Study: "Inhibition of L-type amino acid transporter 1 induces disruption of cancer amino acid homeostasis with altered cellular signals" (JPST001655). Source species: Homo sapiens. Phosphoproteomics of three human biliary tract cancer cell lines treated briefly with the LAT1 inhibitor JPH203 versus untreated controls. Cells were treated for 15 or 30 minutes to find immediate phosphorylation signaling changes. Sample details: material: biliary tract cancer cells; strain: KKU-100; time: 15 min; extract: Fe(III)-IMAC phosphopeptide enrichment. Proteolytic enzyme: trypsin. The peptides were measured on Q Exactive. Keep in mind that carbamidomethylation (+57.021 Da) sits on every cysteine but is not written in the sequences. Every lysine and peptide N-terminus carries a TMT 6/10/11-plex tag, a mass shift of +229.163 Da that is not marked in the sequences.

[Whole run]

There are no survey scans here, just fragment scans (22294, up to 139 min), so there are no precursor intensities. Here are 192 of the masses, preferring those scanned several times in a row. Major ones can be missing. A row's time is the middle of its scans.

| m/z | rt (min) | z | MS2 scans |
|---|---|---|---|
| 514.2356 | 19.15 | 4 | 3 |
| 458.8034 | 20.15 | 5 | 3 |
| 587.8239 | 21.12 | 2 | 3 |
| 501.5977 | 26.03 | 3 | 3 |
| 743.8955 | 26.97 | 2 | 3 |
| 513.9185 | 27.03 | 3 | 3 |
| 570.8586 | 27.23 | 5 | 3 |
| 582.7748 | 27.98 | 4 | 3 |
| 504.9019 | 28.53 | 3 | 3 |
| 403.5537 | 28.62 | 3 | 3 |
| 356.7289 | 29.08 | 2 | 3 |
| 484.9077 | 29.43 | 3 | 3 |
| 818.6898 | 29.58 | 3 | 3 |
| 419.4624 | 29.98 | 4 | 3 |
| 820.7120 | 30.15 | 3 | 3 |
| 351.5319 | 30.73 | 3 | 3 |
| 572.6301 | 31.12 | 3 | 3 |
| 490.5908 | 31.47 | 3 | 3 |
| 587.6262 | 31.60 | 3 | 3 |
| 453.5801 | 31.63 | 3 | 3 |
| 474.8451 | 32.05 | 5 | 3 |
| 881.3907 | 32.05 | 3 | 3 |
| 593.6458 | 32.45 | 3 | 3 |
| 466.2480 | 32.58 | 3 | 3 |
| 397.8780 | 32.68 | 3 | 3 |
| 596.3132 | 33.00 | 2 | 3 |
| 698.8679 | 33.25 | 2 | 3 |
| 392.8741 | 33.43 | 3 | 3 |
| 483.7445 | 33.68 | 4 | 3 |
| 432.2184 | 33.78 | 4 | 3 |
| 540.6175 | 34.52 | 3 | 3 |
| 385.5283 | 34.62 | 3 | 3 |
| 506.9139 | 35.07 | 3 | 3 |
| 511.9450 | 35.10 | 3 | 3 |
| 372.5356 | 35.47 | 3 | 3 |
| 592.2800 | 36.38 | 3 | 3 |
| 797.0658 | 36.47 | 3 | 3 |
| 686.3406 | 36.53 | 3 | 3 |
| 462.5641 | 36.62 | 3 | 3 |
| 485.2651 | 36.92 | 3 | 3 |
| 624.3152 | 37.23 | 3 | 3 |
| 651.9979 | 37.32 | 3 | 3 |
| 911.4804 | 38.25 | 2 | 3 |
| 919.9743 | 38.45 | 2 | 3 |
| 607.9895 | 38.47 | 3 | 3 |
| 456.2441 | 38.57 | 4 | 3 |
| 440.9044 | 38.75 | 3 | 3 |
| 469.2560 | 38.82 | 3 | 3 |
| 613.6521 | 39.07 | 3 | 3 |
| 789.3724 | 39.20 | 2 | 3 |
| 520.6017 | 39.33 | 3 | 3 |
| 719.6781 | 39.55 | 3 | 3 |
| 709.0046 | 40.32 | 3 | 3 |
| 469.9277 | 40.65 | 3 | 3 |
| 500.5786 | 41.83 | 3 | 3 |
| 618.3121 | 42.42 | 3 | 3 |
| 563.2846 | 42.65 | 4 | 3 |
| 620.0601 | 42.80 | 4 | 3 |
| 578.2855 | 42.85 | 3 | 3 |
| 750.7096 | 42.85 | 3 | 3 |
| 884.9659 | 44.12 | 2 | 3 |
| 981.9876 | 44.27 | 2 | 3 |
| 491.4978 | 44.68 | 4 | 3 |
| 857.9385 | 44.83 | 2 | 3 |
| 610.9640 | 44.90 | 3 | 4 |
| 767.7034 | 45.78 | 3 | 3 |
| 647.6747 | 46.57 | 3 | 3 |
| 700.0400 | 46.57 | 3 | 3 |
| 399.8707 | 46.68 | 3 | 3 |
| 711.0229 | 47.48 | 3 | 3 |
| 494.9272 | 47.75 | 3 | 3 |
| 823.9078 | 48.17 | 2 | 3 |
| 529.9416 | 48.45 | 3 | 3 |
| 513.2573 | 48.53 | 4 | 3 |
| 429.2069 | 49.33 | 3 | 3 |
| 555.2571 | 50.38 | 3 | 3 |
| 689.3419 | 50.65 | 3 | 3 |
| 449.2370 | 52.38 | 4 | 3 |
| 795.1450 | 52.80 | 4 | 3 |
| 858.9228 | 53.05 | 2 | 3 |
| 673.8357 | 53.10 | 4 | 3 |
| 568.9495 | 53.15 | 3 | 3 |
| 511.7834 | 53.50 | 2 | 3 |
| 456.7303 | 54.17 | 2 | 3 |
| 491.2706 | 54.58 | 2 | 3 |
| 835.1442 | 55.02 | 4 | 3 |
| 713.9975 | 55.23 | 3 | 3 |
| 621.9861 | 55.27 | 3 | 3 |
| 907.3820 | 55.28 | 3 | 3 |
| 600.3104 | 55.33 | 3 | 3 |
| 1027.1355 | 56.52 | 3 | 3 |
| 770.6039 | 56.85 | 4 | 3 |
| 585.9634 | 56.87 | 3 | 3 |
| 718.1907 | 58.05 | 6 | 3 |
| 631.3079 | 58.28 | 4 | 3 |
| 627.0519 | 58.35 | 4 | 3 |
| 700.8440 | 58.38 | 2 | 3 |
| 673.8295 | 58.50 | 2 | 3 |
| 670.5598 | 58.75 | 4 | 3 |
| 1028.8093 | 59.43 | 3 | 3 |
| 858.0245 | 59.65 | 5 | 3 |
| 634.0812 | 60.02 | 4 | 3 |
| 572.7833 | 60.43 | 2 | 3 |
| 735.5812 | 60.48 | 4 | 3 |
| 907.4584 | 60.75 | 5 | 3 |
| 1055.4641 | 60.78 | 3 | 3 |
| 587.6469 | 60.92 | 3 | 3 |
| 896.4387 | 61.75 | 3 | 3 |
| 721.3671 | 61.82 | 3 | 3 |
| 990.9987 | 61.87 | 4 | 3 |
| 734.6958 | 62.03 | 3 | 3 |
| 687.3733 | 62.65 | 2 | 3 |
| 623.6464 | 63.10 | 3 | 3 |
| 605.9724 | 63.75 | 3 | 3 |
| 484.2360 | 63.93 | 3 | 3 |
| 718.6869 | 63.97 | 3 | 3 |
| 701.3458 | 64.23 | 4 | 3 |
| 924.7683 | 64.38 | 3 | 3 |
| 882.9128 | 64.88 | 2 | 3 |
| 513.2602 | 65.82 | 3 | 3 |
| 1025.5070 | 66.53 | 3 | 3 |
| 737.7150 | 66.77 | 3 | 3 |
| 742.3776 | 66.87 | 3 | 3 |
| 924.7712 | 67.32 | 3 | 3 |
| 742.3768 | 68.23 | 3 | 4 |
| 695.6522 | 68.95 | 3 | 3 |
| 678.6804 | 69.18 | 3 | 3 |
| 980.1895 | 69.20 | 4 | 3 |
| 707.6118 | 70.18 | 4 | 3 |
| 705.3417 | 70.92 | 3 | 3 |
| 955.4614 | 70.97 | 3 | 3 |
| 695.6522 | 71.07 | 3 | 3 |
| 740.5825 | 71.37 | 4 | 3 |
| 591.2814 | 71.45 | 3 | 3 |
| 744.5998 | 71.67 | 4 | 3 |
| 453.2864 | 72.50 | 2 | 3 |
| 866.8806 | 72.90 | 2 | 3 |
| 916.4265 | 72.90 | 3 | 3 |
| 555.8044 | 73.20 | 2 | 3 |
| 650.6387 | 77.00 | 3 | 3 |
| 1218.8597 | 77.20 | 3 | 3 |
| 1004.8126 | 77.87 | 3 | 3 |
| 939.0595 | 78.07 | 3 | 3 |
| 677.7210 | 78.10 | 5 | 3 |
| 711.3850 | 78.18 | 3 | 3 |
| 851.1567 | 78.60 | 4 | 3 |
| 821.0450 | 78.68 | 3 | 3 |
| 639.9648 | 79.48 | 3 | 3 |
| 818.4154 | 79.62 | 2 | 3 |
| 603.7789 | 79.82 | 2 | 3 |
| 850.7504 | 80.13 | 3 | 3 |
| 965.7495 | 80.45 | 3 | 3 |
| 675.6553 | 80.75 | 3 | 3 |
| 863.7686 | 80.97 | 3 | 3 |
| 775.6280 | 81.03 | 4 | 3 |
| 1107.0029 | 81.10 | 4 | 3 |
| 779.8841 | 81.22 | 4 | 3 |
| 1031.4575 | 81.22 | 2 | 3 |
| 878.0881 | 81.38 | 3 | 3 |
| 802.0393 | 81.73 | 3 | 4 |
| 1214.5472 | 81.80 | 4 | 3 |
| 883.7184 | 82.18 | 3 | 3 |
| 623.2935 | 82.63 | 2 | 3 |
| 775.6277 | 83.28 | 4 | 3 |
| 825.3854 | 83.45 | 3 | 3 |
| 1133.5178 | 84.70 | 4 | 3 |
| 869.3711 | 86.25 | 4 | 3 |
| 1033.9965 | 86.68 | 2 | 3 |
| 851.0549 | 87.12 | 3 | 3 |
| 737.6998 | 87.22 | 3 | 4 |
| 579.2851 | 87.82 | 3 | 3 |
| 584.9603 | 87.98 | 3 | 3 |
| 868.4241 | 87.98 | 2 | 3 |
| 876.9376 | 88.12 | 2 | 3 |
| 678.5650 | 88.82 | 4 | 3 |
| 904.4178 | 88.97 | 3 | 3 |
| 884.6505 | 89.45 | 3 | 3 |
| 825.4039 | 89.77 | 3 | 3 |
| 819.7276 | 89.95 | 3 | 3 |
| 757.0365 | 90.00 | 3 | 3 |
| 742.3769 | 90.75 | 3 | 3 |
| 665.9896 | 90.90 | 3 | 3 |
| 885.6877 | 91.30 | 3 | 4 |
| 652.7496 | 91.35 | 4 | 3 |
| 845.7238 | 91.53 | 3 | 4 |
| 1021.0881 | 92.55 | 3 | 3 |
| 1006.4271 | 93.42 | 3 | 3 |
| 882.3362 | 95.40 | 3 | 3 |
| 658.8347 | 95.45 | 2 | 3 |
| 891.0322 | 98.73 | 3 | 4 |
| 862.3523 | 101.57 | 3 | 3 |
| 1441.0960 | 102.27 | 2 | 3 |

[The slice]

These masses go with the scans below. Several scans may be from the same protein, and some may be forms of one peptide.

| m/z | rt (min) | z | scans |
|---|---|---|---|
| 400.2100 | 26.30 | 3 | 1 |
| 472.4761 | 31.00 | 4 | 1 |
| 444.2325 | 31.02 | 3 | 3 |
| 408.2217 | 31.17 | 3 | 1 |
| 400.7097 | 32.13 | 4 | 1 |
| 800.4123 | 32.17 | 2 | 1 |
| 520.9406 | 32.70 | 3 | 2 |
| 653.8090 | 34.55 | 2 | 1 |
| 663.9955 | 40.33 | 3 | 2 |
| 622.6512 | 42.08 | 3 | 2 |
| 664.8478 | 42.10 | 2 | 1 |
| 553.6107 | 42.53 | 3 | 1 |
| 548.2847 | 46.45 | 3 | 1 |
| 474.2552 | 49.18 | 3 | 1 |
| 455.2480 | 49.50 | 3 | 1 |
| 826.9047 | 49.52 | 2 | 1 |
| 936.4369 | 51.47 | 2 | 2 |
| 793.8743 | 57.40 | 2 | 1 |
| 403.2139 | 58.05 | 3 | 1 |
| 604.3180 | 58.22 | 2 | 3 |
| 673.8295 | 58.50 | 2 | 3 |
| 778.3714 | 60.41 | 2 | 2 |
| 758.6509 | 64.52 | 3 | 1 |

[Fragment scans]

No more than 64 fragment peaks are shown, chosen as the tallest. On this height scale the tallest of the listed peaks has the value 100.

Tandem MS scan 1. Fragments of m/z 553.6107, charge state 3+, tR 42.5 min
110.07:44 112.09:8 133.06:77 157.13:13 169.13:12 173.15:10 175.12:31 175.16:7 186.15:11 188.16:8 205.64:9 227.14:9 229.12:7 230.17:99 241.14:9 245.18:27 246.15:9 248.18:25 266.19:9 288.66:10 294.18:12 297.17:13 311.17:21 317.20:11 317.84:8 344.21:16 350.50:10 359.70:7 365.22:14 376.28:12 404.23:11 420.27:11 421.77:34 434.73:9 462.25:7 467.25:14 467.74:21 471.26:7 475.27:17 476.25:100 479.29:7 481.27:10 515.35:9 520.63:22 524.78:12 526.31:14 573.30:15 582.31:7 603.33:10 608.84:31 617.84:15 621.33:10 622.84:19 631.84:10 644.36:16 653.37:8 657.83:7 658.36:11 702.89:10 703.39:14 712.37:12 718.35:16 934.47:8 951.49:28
Best candidate: NHSGSRT(+79.97)PPVALN [0.90]
Assigned peaks: {"b_7-H3PO4 2+": 476.25, "whole tag": 230.17, "y_1": 133.06, "Imm-H": 110.07, "b_7-H3PO4": 951.49, "b_10-H3PO4 2+": 622.84, "b_1": 344.21, "b_9-H3PO4 2+": 573.30, "PPVA internal": 365.22, "PPV internal": 294.18, "b_8-H3PO4 2+": 524.78, "b_11-H3PO4 2+": 658.36, "b_2": 481.27, "b_6 2+": 434.73, "b_2 2+": 241.14, "y_2": 246.15, "Imm-R-NH3": 112.09, "y_2-NH3": 229.12}

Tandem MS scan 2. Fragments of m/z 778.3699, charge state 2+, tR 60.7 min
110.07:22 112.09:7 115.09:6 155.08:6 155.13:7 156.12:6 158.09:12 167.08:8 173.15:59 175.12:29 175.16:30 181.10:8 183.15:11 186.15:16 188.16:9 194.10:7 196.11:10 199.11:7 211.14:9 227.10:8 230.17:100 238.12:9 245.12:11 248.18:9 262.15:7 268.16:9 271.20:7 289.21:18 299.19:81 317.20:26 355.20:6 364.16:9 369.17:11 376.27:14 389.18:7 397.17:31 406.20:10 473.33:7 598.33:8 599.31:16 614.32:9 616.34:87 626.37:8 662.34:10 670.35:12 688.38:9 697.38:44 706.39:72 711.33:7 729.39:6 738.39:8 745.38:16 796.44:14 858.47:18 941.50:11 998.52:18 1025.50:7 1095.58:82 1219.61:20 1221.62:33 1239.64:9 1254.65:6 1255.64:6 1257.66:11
Best candidate: S(+79.97)PGM(+15.99)LEPLGSSR [0.99]
Assigned peaks: {"whole tag": 230.17, "y_6": 616.34, "y_11-CH4SO": 1095.58, "b_1": 397.17, "y_1": 175.12, "y_8": 858.47, "y_10-CH4SO": 998.52, "y_7": 745.38, "y_6-NH3": 599.31, "y_1-NH3": 158.09, "y_2-NH3": 245.12, "a_1": 369.17, "y_9-CH4SO": 941.50, "y_4": 406.20, "PLG internal": 268.16, "y_6-H2O": 598.33, "Imm-R-NH3": 112.09, "y_4-NH3": 389.18, "y_2": 262.15, "precursor-H3PO4 2+": 729.39, "PLGS internal": 355.20}

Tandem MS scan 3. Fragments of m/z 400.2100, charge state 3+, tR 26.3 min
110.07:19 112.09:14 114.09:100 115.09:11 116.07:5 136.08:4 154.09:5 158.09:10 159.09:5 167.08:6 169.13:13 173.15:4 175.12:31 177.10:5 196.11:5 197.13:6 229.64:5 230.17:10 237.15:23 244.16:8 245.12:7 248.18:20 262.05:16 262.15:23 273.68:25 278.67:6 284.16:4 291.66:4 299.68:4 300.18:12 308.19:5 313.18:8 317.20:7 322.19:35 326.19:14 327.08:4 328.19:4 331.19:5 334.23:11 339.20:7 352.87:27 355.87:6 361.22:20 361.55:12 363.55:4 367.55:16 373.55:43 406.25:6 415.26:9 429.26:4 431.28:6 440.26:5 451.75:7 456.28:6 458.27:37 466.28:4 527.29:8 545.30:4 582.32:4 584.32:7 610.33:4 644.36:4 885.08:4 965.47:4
Best candidate: SRT(+79.97)SPVSR [0.50]; alternatively SRTS(+79.97)PVSR [0.45]
The fragments leave the site open.
Assigned peaks under the best match: {"y_4": 458.27, "b_4-H3PO4 2+": 322.19, "y_1": 175.12, "y_2": 262.15, "b_2 2+": 237.15, "y_3": 361.22, "precursor-H3PO4 3+": 367.55, "Imm-R-NH3": 112.09, "y_1-NH3": 158.09, "whole tag": 230.17, "y_5-H2O": 527.29, "b_1": 317.20, "y_2-NH3": 245.12, "b_3-H3PO4 2+": 278.67, "b_2-NH3": 456.28, "y_4-H2O": 440.26, "y_4 2+": 229.64, "SPV internal": 284.16, "y_5": 545.30}

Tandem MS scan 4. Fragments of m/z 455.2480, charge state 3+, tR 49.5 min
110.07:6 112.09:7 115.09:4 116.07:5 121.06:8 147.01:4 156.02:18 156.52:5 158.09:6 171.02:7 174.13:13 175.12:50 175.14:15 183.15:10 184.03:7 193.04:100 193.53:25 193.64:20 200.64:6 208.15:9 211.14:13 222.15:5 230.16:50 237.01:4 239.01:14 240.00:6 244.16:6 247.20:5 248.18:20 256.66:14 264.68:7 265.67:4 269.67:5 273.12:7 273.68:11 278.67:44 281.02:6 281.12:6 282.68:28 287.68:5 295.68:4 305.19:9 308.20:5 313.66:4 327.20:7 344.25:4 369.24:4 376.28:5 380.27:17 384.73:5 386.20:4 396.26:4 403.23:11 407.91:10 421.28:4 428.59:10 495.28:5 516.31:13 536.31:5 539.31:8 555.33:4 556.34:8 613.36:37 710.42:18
Best candidate: RTS(+79.97)PPLLDR [0.95]
Assigned peaks: {"y_1": 175.12, "b_3-H3PO4 2+": 278.67, "y_5": 613.36, "b_1 2+": 193.64, "y_6": 710.42, "y_4": 516.31, "y_3": 403.23, "b_3-H3PO4": 556.34, "Imm-R-NH3": 112.09, "y_2-NH3": 273.12, "b_4-H3PO4 2+": 327.20, "y_1-NH3": 158.09, "b_2 2+": 244.16, "PPLLD internal": 536.31, "PPL internal": 308.20, "PPLL internal": 421.28, "y_3-NH3": 386.20}

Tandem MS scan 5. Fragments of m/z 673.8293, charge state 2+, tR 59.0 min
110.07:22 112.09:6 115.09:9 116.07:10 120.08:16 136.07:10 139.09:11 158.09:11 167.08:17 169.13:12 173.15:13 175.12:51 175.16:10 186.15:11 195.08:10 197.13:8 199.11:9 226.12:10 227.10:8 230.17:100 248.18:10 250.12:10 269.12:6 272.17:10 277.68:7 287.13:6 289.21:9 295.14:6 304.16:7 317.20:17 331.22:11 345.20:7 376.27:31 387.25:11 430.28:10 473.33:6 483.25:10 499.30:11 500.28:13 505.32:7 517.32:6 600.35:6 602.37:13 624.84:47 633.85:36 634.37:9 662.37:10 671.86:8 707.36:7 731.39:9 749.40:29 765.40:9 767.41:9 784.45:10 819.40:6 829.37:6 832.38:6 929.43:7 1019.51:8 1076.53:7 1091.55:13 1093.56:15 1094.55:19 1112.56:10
Best candidate: SLSYS(+79.97)PVER [0.90]; alternatively SLS(+79.97)YSPVER [0.05]
The fragments leave the site open.
Assigned peaks under the best match: {"whole tag": 230.17, "y_1": 175.12, "precursor-H3PO4 2+": 624.84, "b_5-H3PO4": 749.40, "b_1": 317.20, "y_4": 500.28, "y_1-NH3": 158.09, "b_3-H2O": 499.30, "b_2": 430.28, "Imm-Y": 136.07, "y_4-NH3": 483.25, "b_4-H2O": 662.37, "a_1": 289.21, "y_2": 304.16, "y_7-H3PO4": 819.40, "b_5-H2O": 829.37, "Imm-R-NH3": 112.09, "b_3": 517.32, "y_2-NH3": 287.13}

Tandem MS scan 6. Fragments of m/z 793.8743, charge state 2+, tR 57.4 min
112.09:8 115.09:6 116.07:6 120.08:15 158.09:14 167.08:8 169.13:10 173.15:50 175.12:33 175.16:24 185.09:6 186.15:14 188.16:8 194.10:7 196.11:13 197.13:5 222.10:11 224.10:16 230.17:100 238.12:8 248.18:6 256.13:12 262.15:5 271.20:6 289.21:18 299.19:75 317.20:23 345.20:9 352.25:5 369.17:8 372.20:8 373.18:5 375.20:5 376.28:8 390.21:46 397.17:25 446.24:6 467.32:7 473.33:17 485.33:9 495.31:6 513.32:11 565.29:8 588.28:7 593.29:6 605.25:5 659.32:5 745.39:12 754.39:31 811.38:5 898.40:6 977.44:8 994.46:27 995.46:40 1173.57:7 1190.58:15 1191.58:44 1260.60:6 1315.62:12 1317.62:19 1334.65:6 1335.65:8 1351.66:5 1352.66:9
Best candidate: S(+79.97)PVPSAFSDQSR [0.90]
Assigned peaks: {"whole tag": 230.17, "y_3": 390.21, "y_1": 175.12, "y_9": 994.46, "b_1": 397.17, "Imm-F": 120.08, "y_11": 1190.58, "y_1-NH3": 158.09, "PSA internal": 256.13, "a_1": 369.17, "a_3": 565.29, "Imm-R-NH3": 112.09, "y_3-H2O": 372.20, "PSA-H2O internal": 238.12, "b_3": 593.29, "b_3-H3PO4": 495.31, "PSAFSD internal": 605.25, "y_3-NH3": 373.18, "y_2": 262.15}

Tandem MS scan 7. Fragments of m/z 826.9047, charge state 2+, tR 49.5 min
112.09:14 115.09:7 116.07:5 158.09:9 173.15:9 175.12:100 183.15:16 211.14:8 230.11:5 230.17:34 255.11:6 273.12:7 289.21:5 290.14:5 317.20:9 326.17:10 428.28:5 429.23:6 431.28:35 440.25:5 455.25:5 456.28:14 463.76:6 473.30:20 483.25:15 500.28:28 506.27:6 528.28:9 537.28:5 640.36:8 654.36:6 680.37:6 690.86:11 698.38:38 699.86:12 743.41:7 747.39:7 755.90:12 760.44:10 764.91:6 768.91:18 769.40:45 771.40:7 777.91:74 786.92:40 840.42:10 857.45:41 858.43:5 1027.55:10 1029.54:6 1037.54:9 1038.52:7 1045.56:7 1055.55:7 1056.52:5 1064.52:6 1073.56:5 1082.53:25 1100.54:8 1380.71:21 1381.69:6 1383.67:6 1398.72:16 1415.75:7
Best candidate: SRPSMS(+79.97)PTPLDR [0.99]
Assigned peaks: {"y_1": 175.12, "precursor-H3PO4 2+": 777.91, "b_6-H3PO4": 857.45, "y_6": 698.38, "whole tag": 230.17, "y_4": 500.28, "y_10-H3PO4": 1082.53, "b_11-H3PO4": 1380.71, "b_2": 473.30, "PL-CO internal": 183.15, "y_4-NH3": 483.25, "Imm-R-NH3": 112.09, "b_2-NH3": 456.28, "b_11-H3PO4 2+": 690.86, "PLD internal": 326.17, "b_8-H3PO4 2+": 528.28, "b_1": 317.20, "y_1-NH3": 158.09, "PL internal": 211.14, "b_4-NH3": 640.36, "b_5-NH3": 771.40, "b_8-H3PO4": 1055.55, "y_2-NH3": 273.12, "y_6-H2O": 680.37, "b_6-H3PO4 2+": 429.23, "a_1": 289.21, "y_2": 290.14}

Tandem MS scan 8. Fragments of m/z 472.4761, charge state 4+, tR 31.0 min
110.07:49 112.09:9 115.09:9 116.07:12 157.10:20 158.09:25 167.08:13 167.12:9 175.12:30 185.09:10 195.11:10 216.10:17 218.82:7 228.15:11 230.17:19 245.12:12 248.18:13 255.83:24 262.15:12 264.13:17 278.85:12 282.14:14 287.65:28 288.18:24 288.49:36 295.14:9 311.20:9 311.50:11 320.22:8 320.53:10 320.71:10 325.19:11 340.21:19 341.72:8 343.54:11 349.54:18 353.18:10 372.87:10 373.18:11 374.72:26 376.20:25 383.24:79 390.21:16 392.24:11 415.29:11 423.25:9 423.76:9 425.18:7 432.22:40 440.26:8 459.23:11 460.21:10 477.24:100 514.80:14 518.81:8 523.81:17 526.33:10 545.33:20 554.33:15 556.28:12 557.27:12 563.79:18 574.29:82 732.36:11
Best candidate: ARS(+79.97)RT(+79.97)PPSAPSQSR [0.95]
Assigned peaks: {"y_4": 477.24, "y_5": 574.29, "b_5-H3PO4 2+": 432.22, "y_1": 175.12, "y_5 2+": 287.65, "y_1-NH3": 158.09, "whole tag": 230.17, "PPS-H2O internal": 264.13, "y_3": 390.21, "PPS internal": 282.14, "y_5-H2O": 556.28, "y_2": 262.15, "y_5-NH3": 557.27, "y_2-NH3": 245.12, "y_7": 732.36, "y_3-NH3": 373.18, "y_4-H2O": 459.23, "y_4-NH3": 460.21, "PPSA internal": 353.18, "b_3-H3PO4": 526.33, "Imm-R-NH3": 112.09, "b_4-H3PO4 2+": 341.72}

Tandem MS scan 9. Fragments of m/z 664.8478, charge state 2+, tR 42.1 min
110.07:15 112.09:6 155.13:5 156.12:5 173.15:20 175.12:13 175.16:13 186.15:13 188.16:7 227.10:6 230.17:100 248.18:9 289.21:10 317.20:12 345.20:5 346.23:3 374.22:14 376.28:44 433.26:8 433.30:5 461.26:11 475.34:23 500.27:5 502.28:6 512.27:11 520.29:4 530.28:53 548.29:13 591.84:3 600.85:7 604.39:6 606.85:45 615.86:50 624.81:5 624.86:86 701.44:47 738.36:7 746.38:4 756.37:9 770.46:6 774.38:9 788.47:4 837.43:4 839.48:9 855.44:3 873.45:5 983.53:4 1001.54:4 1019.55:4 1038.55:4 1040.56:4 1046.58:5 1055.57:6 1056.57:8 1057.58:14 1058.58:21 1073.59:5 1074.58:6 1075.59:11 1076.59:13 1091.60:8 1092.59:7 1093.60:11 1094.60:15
Best candidate: SGSS(+79.97)PEVK [0.95]
Assigned peaks: {"whole tag": 230.17, "b_4-H3PO4": 530.28, "precursor-H3PO4 2+": 615.86, "y_4": 701.44, "y_1": 376.28, "y_2": 475.34, "b_2": 374.22, "b_1": 317.20, "b_3": 461.26, "a_1": 289.21, "b_6-H3PO4": 756.37, "a_3": 433.26, "y_3": 604.39, "y_5-H3PO4": 770.46, "a_2": 346.23, "b_7-H3PO4": 855.44}

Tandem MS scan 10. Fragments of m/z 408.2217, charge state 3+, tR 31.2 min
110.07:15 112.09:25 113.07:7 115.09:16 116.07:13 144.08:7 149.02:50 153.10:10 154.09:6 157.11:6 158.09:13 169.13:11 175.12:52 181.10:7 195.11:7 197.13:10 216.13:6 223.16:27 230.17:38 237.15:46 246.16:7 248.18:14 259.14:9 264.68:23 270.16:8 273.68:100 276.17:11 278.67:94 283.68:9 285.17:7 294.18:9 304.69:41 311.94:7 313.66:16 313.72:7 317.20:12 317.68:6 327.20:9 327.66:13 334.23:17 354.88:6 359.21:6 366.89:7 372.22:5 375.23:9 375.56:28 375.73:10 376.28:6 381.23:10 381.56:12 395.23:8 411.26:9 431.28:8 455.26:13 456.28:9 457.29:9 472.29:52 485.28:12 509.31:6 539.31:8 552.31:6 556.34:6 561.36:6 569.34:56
Best candidate: SRT(+79.97)PPVTR [0.99]
Assigned peaks: {"b_3-H3PO4 2+": 278.67, "y_5": 569.34, "y_4": 472.29, "y_1": 175.12, "b_2 2+": 237.15, "whole tag": 230.17, "precursor-H3PO4 3+": 375.56, "Imm-R-NH3": 112.09, "b_3 2+": 327.66, "y_4-NH3": 455.26, "y_1-NH3": 158.09, "b_1": 317.20, "PV-CO internal": 169.13, "y_2": 276.17, "b_5-H3PO4 2+": 375.73, "PV internal": 197.13, "y_3": 375.23, "b_2-NH3": 456.28, "PPV internal": 294.18, "b_4-H3PO4 2+": 327.20, "y_2-NH3": 259.14, "PPVT internal": 395.23, "y_5 2+": 285.17, "PP internal": 195.11, "y_1-H2O": 157.11, "b_3-H3PO4": 556.34, "y_5-NH3": 552.31}

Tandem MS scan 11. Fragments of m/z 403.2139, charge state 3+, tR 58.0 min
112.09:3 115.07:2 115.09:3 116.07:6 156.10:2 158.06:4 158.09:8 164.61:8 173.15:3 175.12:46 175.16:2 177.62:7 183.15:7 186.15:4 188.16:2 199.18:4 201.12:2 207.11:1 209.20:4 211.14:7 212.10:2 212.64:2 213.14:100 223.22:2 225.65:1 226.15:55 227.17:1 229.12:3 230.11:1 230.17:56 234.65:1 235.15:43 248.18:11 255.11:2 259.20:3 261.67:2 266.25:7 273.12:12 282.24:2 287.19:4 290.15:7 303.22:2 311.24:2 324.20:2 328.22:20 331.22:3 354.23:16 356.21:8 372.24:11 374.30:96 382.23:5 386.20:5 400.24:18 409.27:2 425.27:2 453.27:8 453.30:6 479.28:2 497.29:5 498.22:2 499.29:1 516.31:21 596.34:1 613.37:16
Compared with scan 4, the neutral mass is about 156.10 Da lighter. Shared peaks include that scan's y_1, y_4 and y_5.
Best candidate: TS(+79.97)PPLLDR [0.98]
Assigned peaks: {"whole tag": 230.17, "y_1": 175.12, "y_4": 516.31, "b_2-H3PO4": 400.24, "y_5": 613.37, "y_2-NH3": 273.12, "y_1-NH3": 158.09, "y_2": 290.15, "b_3-H3PO4": 497.29, "y_3-NH3": 386.20, "b_1": 331.22, "Imm-R-NH3": 112.09, "b_2": 498.22, "a_1": 303.22, "y_4-NH3": 499.29, "y_5-NH3": 596.34}

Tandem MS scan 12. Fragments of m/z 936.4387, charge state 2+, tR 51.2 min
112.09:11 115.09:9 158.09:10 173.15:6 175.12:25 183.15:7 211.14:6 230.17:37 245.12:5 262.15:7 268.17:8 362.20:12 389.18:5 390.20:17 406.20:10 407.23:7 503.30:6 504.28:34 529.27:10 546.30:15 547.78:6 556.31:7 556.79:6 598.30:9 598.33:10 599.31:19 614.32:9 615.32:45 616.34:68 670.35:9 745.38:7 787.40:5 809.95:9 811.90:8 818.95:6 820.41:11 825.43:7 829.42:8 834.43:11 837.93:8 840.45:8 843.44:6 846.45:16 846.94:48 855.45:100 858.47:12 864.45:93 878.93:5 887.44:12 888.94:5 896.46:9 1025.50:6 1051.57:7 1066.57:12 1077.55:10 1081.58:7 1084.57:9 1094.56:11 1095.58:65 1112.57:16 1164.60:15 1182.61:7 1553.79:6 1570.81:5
Relative to scan 2, the neutral mass is about 316.14 Da heavier. Shared peaks include that scan's y_1, y_2, y_4, y_6, y_7 and y_8.
Best candidate: CRS(+79.97)PGM(+15.99)LEPLGSSR [0.99]
Assigned peaks: {"y_6": 616.34, "y_11-CH4SO": 1095.58, "b_3-H3PO4": 615.32, "whole tag": 230.17, "y_1": 175.12, "y_6-NH3": 599.31, "b_1": 390.20, "b_2": 546.30, "y_8": 858.47, "precursor-H3PO4 2+": 887.44, "a_1": 362.20, "Imm-R-NH3": 112.09, "y_1-NH3": 158.09, "y_4": 406.20, "b_2-NH3": 529.27, "y_6-H2O": 598.33, "y_8-H2O": 840.45, "PLG internal": 268.17, "y_2": 262.15, "y_7": 745.38, "y_2-NH3": 245.12, "y_4-NH3": 389.18}

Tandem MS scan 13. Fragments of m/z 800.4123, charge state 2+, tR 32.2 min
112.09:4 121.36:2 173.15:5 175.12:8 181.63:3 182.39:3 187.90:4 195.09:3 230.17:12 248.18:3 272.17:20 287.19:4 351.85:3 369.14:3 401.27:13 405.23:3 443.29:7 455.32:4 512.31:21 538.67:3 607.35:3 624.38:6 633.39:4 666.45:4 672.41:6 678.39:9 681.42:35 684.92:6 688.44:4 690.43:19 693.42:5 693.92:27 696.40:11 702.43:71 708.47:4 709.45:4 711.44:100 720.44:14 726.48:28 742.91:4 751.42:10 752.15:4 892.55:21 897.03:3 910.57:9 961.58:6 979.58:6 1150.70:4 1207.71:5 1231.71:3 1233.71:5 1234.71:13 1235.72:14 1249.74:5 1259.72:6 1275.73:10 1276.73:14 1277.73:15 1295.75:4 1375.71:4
Best candidate: GRS(+79.97)PS(+79.97)PKPR [0.99]
Assigned peaks: {"y_4": 726.48, "y_6-H3PO4": 892.55, "b_3-H3PO4": 512.31, "y_2": 272.17, "whole tag": 230.17, "precursor-H3PO4 2+": 751.42, "y_1": 175.12, "b_2": 443.29, "Imm-R-NH3": 112.09, "y_4-NH3": 709.45, "b_1": 287.19, "y_4-H2O": 708.47}

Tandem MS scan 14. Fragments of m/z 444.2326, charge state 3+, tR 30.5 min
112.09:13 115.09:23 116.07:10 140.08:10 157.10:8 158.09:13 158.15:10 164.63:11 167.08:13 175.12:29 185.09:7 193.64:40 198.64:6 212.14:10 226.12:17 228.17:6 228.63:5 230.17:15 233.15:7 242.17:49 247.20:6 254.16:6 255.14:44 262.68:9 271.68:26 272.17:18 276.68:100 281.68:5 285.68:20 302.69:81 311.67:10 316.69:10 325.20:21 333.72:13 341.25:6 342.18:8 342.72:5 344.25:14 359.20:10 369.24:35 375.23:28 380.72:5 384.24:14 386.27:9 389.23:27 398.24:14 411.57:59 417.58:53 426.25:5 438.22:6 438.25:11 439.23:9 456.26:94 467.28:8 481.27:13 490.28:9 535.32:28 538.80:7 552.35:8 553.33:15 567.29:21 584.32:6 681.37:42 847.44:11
Best candidate: RPS(+79.97)PQPSPR [0.99]
Assigned peaks: {"b_3-H3PO4 2+": 276.68, "y_4": 456.26, "precursor-H3PO4 3+": 411.57, "b_2 2+": 242.17, "y_2-NH3": 255.14, "y_6": 681.37, "b_1 2+": 193.64, "y_1": 175.12, "b_5-H3PO4 2+": 389.23, "b_4-H3PO4 2+": 325.20, "y_5-NH3": 567.29, "y_2": 272.17, "PQ internal": 226.12, "whole tag": 230.17, "PS-H2O internal": 167.08, "y_1-NH3": 158.09, "Imm-R-NH3": 112.09, "b_7-H3PO4 2+": 481.27, "y_8-H3PO4": 847.44, "y_4-H2O": 438.25, "y_3": 359.20, "y_4-NH3": 439.23, "b_1": 386.27, "y_3-NH3": 342.18, "PS-CO internal": 157.10, "b_3-H3PO4": 552.35, "PS internal": 185.09, "y_5": 584.32, "b_5 2+": 438.22, "y_4 2+": 228.63}

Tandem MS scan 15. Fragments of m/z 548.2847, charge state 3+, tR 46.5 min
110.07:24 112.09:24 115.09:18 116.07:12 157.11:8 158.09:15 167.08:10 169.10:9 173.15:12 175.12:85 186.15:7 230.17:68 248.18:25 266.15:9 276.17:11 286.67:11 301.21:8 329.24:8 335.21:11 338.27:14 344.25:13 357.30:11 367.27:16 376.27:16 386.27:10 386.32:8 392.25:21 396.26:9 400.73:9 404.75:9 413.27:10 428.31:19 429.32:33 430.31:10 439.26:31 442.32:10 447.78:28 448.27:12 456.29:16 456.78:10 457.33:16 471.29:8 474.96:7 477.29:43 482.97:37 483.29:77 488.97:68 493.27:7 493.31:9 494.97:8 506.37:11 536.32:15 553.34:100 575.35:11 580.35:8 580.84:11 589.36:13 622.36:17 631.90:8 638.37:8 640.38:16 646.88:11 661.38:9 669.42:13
Best candidate: RS(+79.97)LTRS(+79.97)PPAIR [0.55]; alternatively RSLT(+79.97)RS(+79.97)PPAIR [0.40]
The fragments leave the site open.
Assigned peaks under the best match: {"y_5": 553.34, "y_1": 175.12, "whole tag": 230.17, "y_4-NH3": 439.26, "Imm-R-NH3": 112.09, "y_6-H3PO4": 622.36, "y_4": 456.29, "y_1-NH3": 158.09, "y_5-NH3": 536.32, "b_4-H3PO4": 669.42, "b_4-H3PO4 2+": 335.21, "b_5-H3PO4 2+": 413.27, "b_1": 386.27, "PPA internal": 266.15, "y_1-H2O": 157.11}

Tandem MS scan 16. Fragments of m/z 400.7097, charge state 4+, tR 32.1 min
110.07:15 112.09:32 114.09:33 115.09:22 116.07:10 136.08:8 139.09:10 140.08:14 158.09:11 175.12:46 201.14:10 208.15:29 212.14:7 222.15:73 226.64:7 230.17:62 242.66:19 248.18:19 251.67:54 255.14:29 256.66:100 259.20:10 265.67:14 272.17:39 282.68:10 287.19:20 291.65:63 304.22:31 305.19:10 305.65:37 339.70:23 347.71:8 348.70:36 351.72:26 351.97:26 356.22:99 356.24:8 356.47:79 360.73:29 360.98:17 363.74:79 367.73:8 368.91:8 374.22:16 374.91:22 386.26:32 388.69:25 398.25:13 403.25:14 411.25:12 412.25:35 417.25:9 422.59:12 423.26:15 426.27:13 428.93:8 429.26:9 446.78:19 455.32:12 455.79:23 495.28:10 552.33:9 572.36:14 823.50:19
Same neutral mass as scan 13, in a different charge state and at about the same time. The peaks in common include that scan's b_1, y_1 and y_2.
Best candidate: GRS(+79.97)PS(+79.97)PKPR [0.99]
Assigned peaks: {"b_3-H3PO4 2+": 256.66, "y_4 2+": 363.74, "b_2 2+": 222.15, "whole tag": 230.17, "y_1": 175.12, "y_2": 272.17, "b_3 2+": 305.65, "Imm-R-NH3": 112.09, "y_2-NH3": 255.14, "b_5-H3PO4 2+": 388.69, "b_1": 287.19, "y_6-H3PO4 2+": 446.78, "y_5-H3PO4 2+": 398.25, "b_2-NH3": 426.27, "y_1-NH3": 158.09, "a_1": 259.20, "b_4-H3PO4 2+": 305.19}

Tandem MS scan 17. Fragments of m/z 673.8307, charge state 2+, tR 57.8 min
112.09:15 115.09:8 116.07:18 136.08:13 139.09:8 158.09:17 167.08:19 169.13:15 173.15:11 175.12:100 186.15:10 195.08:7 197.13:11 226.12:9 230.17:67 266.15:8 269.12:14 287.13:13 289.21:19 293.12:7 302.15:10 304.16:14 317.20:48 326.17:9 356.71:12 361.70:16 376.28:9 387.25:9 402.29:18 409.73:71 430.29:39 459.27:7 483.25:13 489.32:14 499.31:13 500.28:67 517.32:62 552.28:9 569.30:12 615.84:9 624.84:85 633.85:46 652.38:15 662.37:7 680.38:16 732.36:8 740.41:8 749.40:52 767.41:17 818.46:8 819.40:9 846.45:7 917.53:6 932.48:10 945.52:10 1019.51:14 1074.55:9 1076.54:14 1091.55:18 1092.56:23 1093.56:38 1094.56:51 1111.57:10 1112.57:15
The same precursor as scan 5. Recurring here: scan 5's b_1, b_2, b_3, y_1, y_2 and y_4.
Best candidate: SLSYS(+79.97)PVER [0.99]
Assigned peaks: {"y_1": 175.12, "precursor-H3PO4 2+": 624.84, "y_4": 500.28, "whole tag": 230.17, "b_3": 517.32, "b_5-H3PO4": 749.40, "b_1": 317.20, "b_2": 430.29, "a_1": 289.21, "a_2": 402.29, "y_1-NH3": 158.09, "b_4": 680.38, "a_4": 652.38, "Imm-R-NH3": 112.09, "PV-CO internal": 169.13, "a_3": 489.32, "y_2": 304.16, "y_2-NH3": 287.13, "y_4-NH3": 483.25, "b_3-H2O": 499.31, "Imm-Y": 136.08, "y_5-H3PO4": 569.30, "PV internal": 197.13, "b_7-H3PO4": 945.52, "y_8-H3PO4": 932.48, "y_7-H3PO4": 819.40, "PVE internal": 326.17, "y_6-H3PO4": 732.36, "b_4-H2O": 662.37, "b_6-H3PO4": 846.45}

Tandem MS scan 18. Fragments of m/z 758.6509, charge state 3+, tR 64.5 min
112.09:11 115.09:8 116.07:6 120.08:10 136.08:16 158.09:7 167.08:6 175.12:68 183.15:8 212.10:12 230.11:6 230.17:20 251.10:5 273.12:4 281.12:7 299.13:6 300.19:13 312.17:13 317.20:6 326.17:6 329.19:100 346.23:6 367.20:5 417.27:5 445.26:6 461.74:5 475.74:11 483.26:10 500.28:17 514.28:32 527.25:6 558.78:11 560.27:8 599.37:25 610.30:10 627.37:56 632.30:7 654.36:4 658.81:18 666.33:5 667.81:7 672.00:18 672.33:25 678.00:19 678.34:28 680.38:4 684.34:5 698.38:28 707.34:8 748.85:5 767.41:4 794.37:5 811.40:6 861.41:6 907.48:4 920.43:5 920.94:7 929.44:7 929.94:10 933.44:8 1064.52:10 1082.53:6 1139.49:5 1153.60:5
Best candidate: M(+15.99)S(+79.97)CFSRPSMS(+79.97)PTPLDR [0.45]; alternatively M(+15.99)SCFS(+79.97)RPSMS(+79.97)PTPLDR [0.35]; alternatively other [0.20]
The fragments leave the site open.
Assigned peaks under the best match: {"y_1": 175.12, "y_6": 698.38, "whole tag": 230.17, "y_4": 500.28, "Imm-R-NH3": 112.09, "Imm-F": 120.08, "y_4-NH3": 483.26, "y_1-NH3": 158.09, "y_10-H3PO4": 1082.53, "y_7-H3PO4": 767.41, "y_2-NH3": 273.12, "y_6-H2O": 680.38}

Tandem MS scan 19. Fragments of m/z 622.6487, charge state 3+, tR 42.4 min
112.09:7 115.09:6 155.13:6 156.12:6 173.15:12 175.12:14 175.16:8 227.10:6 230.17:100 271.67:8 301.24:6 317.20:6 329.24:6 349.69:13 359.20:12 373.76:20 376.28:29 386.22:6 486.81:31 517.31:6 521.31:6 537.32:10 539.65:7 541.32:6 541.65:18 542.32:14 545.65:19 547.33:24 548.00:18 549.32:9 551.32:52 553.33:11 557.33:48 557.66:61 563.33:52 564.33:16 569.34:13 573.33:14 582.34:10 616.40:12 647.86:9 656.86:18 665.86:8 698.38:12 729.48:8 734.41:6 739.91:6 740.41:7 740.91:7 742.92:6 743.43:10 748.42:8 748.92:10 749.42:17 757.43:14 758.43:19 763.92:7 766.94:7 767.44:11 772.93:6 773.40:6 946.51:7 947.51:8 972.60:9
Best candidate: SS(+79.97)RSS(+79.97)PELTRK [0.70]; alternatively SSRS(+79.97)S(+79.97)PELTRK [0.15]; alternatively SS(+79.97)RS(+79.97)SPELTRK [0.10]
The fragments leave the site open.
Assigned peaks under the best match: {"whole tag": 230.17, "y_6 2+": 486.81, "y_1": 376.28, "y_4 2+": 373.76, "b_3-H3PO4": 542.32, "y_3-NH3": 616.40, "y_6": 972.60, "y_4-NH3": 729.48, "b_3-H3PO4 2+": 271.67, "Imm-R-NH3": 112.09, "b_2-H3PO4": 386.22, "b_1": 317.20, "y_7-H3PO4 2+": 521.31}

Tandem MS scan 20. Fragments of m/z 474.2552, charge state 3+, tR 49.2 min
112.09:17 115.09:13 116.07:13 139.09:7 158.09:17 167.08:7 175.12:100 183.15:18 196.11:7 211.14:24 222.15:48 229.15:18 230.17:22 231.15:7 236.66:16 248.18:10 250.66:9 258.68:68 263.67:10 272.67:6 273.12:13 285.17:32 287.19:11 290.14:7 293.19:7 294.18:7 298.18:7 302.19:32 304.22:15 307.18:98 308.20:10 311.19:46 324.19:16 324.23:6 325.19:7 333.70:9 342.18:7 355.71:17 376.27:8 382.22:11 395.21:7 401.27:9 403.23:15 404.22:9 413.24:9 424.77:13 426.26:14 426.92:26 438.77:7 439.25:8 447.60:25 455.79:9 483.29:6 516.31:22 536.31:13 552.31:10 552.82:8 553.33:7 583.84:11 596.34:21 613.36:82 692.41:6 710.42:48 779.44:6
Against scan 4, the neutral mass is about 57.02 Da heavier. The peaks in common include scan 4's y_1, y_3, y_4, y_5 and y_6. Moved by the same mass, divided by the ion's charge: that scan's b_1 2+ to 222.15 (b_2 2+ here), b_2 2+ to 272.67 (b_3 2+ here).
Best candidate: GRTS(+79.97)PPLLDR [0.95]
Assigned peaks: {"y_1": 175.12, "y_5 2+": 307.18, "y_5": 613.36, "b_2 2+": 222.15, "y_6": 710.42, "PL internal": 211.14, "y_4": 516.31, "whole tag": 230.17, "y_5-NH3": 596.34, "PL-CO internal": 183.15, "Imm-R-NH3": 112.09, "y_6 2+": 355.71, "y_1-NH3": 158.09, "y_3": 403.23, "b_2-NH3": 426.26, "PPLLD internal": 536.31, "y_2-NH3": 273.12, "b_1": 287.19, "b_3-H2O 2+": 263.67, "PPL internal": 308.20, "PLLD internal": 439.25, "y_5-H2O 2+": 298.18, "y_2": 290.14, "PLL internal": 324.23, "y_7-H3PO4": 779.44, "b_3 2+": 272.67, "y_6-H2O": 692.41}

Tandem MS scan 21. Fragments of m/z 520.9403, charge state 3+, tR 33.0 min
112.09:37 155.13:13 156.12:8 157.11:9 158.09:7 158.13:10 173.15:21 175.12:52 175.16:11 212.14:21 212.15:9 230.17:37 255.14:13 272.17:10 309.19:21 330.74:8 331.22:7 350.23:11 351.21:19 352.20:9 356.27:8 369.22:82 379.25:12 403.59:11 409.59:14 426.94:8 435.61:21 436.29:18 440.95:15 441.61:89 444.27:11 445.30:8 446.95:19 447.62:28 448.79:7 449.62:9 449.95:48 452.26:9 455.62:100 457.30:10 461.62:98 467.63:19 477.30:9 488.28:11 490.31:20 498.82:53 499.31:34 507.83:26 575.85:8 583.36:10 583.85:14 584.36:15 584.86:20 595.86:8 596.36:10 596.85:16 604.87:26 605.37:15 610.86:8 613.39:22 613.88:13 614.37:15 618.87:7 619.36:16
Best candidate: TKS(+79.97)RT(+79.97)PPR [0.95]
Assigned peaks: {"y_3": 369.22, "y_1": 175.12, "Imm-R-NH3": 112.09, "whole tag": 230.17, "y_3-H2O": 351.21, "y_2-NH3": 255.14, "b_3-H3PO4 2+": 379.25, "precursor-H3PO4 3+": 488.28, "y_2": 272.17, "b_4-H3PO4 2+": 457.30, "y_3-NH3": 352.20, "y_1-H2O": 157.11, "y_4-H3PO4": 452.26, "b_1": 331.22, "y_1-NH3": 158.09}

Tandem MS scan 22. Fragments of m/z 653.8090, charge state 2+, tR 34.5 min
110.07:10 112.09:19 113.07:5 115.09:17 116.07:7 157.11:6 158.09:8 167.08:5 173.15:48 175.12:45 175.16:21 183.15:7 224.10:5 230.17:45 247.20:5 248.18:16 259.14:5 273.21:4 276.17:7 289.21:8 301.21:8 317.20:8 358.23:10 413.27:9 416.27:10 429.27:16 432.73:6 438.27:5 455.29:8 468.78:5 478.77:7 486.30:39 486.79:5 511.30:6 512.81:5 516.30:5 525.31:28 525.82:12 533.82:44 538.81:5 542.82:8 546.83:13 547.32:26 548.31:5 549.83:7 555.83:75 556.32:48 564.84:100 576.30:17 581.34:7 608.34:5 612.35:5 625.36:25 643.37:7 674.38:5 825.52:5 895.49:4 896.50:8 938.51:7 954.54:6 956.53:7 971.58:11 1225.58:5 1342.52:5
Best candidate: SRT(+79.97)S(+79.97)PITR [0.55]; alternatively S(+79.97)RTS(+79.97)PITR [0.30]; alternatively other [0.15]
The fragments leave the site open.
Assigned peaks under the best match: {"whole tag": 230.17, "y_1": 175.12, "y_4": 486.30, "Imm-R-NH3": 112.09, "y_1-NH3": 158.09, "b_1": 317.20, "b_2-H2O": 455.29, "a_1": 289.21, "y_2": 276.17, "y_1-H2O": 157.11, "y_2-NH3": 259.14}

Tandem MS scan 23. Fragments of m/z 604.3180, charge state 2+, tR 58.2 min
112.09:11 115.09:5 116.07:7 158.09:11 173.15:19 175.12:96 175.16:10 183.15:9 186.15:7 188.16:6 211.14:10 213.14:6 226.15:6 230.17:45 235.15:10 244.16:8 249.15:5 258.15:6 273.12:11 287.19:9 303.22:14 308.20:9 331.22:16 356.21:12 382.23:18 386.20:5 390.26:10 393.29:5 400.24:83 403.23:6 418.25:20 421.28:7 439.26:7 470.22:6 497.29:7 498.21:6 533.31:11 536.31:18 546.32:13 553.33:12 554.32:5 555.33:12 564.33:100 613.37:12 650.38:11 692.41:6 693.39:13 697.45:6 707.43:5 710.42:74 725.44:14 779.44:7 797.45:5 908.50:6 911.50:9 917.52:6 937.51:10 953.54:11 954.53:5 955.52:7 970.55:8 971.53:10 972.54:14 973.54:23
The same neutral mass as scan 11, in a different charge state and at about the same time. The peaks in common include that scan's b_1, b_2, y_1 and y_5.
Best candidate: TS(+79.97)PPLLDR [0.98]
Assigned peaks: {"y_1": 175.12, "b_2-H3PO4": 400.24, "y_6": 710.42, "whole tag": 230.17, "PPLLD internal": 536.31, "b_1": 331.22, "a_1": 303.22, "y_6-NH3": 693.39, "y_5": 613.37, "precursor-H3PO4 2+": 555.33, "y_2-NH3": 273.12, "Imm-R-NH3": 112.09, "y_1-NH3": 158.09, "PL internal": 211.14, "PL-CO internal": 183.15, "PPL internal": 308.20, "PPLL internal": 421.28, "y_7-H3PO4": 779.44, "PLLD internal": 439.26, "b_3-H3PO4": 497.29, "y_6-H2O": 692.41, "b_2": 498.21, "a_2": 470.22, "y_3": 403.23, "b_5-H3PO4": 707.43, "y_3-NH3": 386.20}

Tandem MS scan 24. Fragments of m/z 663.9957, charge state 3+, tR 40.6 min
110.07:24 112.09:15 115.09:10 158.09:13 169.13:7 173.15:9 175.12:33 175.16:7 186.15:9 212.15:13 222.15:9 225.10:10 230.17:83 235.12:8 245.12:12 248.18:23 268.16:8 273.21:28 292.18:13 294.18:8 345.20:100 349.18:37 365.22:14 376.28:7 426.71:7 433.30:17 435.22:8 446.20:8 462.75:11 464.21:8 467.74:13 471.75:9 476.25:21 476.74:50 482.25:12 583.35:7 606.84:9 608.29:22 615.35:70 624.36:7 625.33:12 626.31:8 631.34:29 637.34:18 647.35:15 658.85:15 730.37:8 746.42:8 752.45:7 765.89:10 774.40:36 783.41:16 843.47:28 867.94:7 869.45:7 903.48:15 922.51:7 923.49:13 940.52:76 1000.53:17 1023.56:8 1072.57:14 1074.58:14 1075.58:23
Best candidate: N(+0.98)HSGS(+79.97)RTPPVALNSSR [0.90]
Assigned peaks: {"b_1": 345.20, "whole tag": 230.17, "y_9": 940.52, "b_7-H3PO4 2+": 476.74, "y_3": 349.18, "y_15-H3PO4 2+": 774.40, "y_1": 175.12, "precursor-H3PO4 3+": 631.34, "y_8": 843.47, "Imm-H": 110.07, "Imm-R-NH3": 112.09, "b_11-H3PO4 2+": 658.85, "y_6": 647.35, "PPVA internal": 365.22, "y_9-NH3": 923.49, "y_1-NH3": 158.09, "y_2-NH3": 245.12, "b_2": 482.25, "HS internal": 225.10, "y_7": 746.42, "y_10-H2O": 1023.56, "PVA internal": 268.16, "b_4": 626.31, "y_4-NH3": 446.20, "PPV internal": 294.18, "y_9-H2O": 922.51}

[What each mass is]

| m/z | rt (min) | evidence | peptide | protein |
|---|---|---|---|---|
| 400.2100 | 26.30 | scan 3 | SRT(+79.97)SPVSR (site uncertain) | SRRM2 |
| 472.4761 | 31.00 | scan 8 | ARS(+79.97)RT(+79.97)PPSAPSQSR | SRRM2 |
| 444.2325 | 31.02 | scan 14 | RPS(+79.97)PQPSPR | SRRM2 |
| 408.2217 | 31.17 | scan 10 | SRT(+79.97)PPVTR | SRRM2 |
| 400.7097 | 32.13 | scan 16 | GRS(+79.97)PS(+79.97)PKPR | SRRM2 |
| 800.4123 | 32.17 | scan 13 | GRS(+79.97)PS(+79.97)PKPR | SRRM2 |
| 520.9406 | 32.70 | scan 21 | TKS(+79.97)RT(+79.97)PPR | SRRM2 |
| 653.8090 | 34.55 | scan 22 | SRT(+79.97)S(+79.97)PITR (site uncertain) | SRRM2 |
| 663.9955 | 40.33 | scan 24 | N(+0.98)HSGS(+79.97)RTPPVALNSSR | SRRM2 |
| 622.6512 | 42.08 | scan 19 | SS(+79.97)RSS(+79.97)PELTRK (site uncertain) | SRRM2 |
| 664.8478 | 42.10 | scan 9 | SGSS(+79.97)PEVK | SRRM2 |
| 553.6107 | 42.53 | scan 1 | NHSGSRT(+79.97)PPVALN | SRRM2 |
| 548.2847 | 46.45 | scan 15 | RS(+79.97)LTRS(+79.97)PPAIR (site uncertain) | SRRM2 |
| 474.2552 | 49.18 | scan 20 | GRTS(+79.97)PPLLDR | SRRM2 |
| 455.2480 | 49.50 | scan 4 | RTS(+79.97)PPLLDR | SRRM2 |
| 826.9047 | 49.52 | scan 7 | SRPSMS(+79.97)PTPLDR | SRRM2 |
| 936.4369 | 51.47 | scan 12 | CRS(+79.97)PGM(+15.99)LEPLGSSR | SRRM2 |
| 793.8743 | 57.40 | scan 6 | S(+79.97)PVPSAFSDQSR | SRRM2 |
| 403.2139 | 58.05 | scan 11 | TS(+79.97)PPLLDR | SRRM2 |
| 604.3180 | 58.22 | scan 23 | TS(+79.97)PPLLDR | SRRM2 |
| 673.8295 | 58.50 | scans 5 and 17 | SLSYS(+79.97)PVER | SRRM2 |
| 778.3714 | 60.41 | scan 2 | S(+79.97)PGM(+15.99)LEPLGSSR | SRRM2 |
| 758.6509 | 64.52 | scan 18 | M(+15.99)S(+79.97)CFSRPSMS(+79.97)PTPLDR (only a guess) | SRRM2, if the peptide is right |

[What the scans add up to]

- Scans 1, 2, 3, 4, 5, 6, 7, 8, 9, 10, 11, 12, 13, 14, 15, 16, 17, 19, 20, 21, 22, 23 and 24: 20 peptides of Serine/arginine repetitive matrix protein 2 (SRRM2, Q9UQ35). These scans cover residues 1598-1605, 1680-1687, 1690-1700, 1760-1768, 1890-1897, 1925-1932, 1972-1979, 2066-2076, 2098-2113, 2118-2143, 2395-2418, 2449-2460, 2690-2698 and 2700-2708 of its 2752 residues. Scan 18 may belong here too.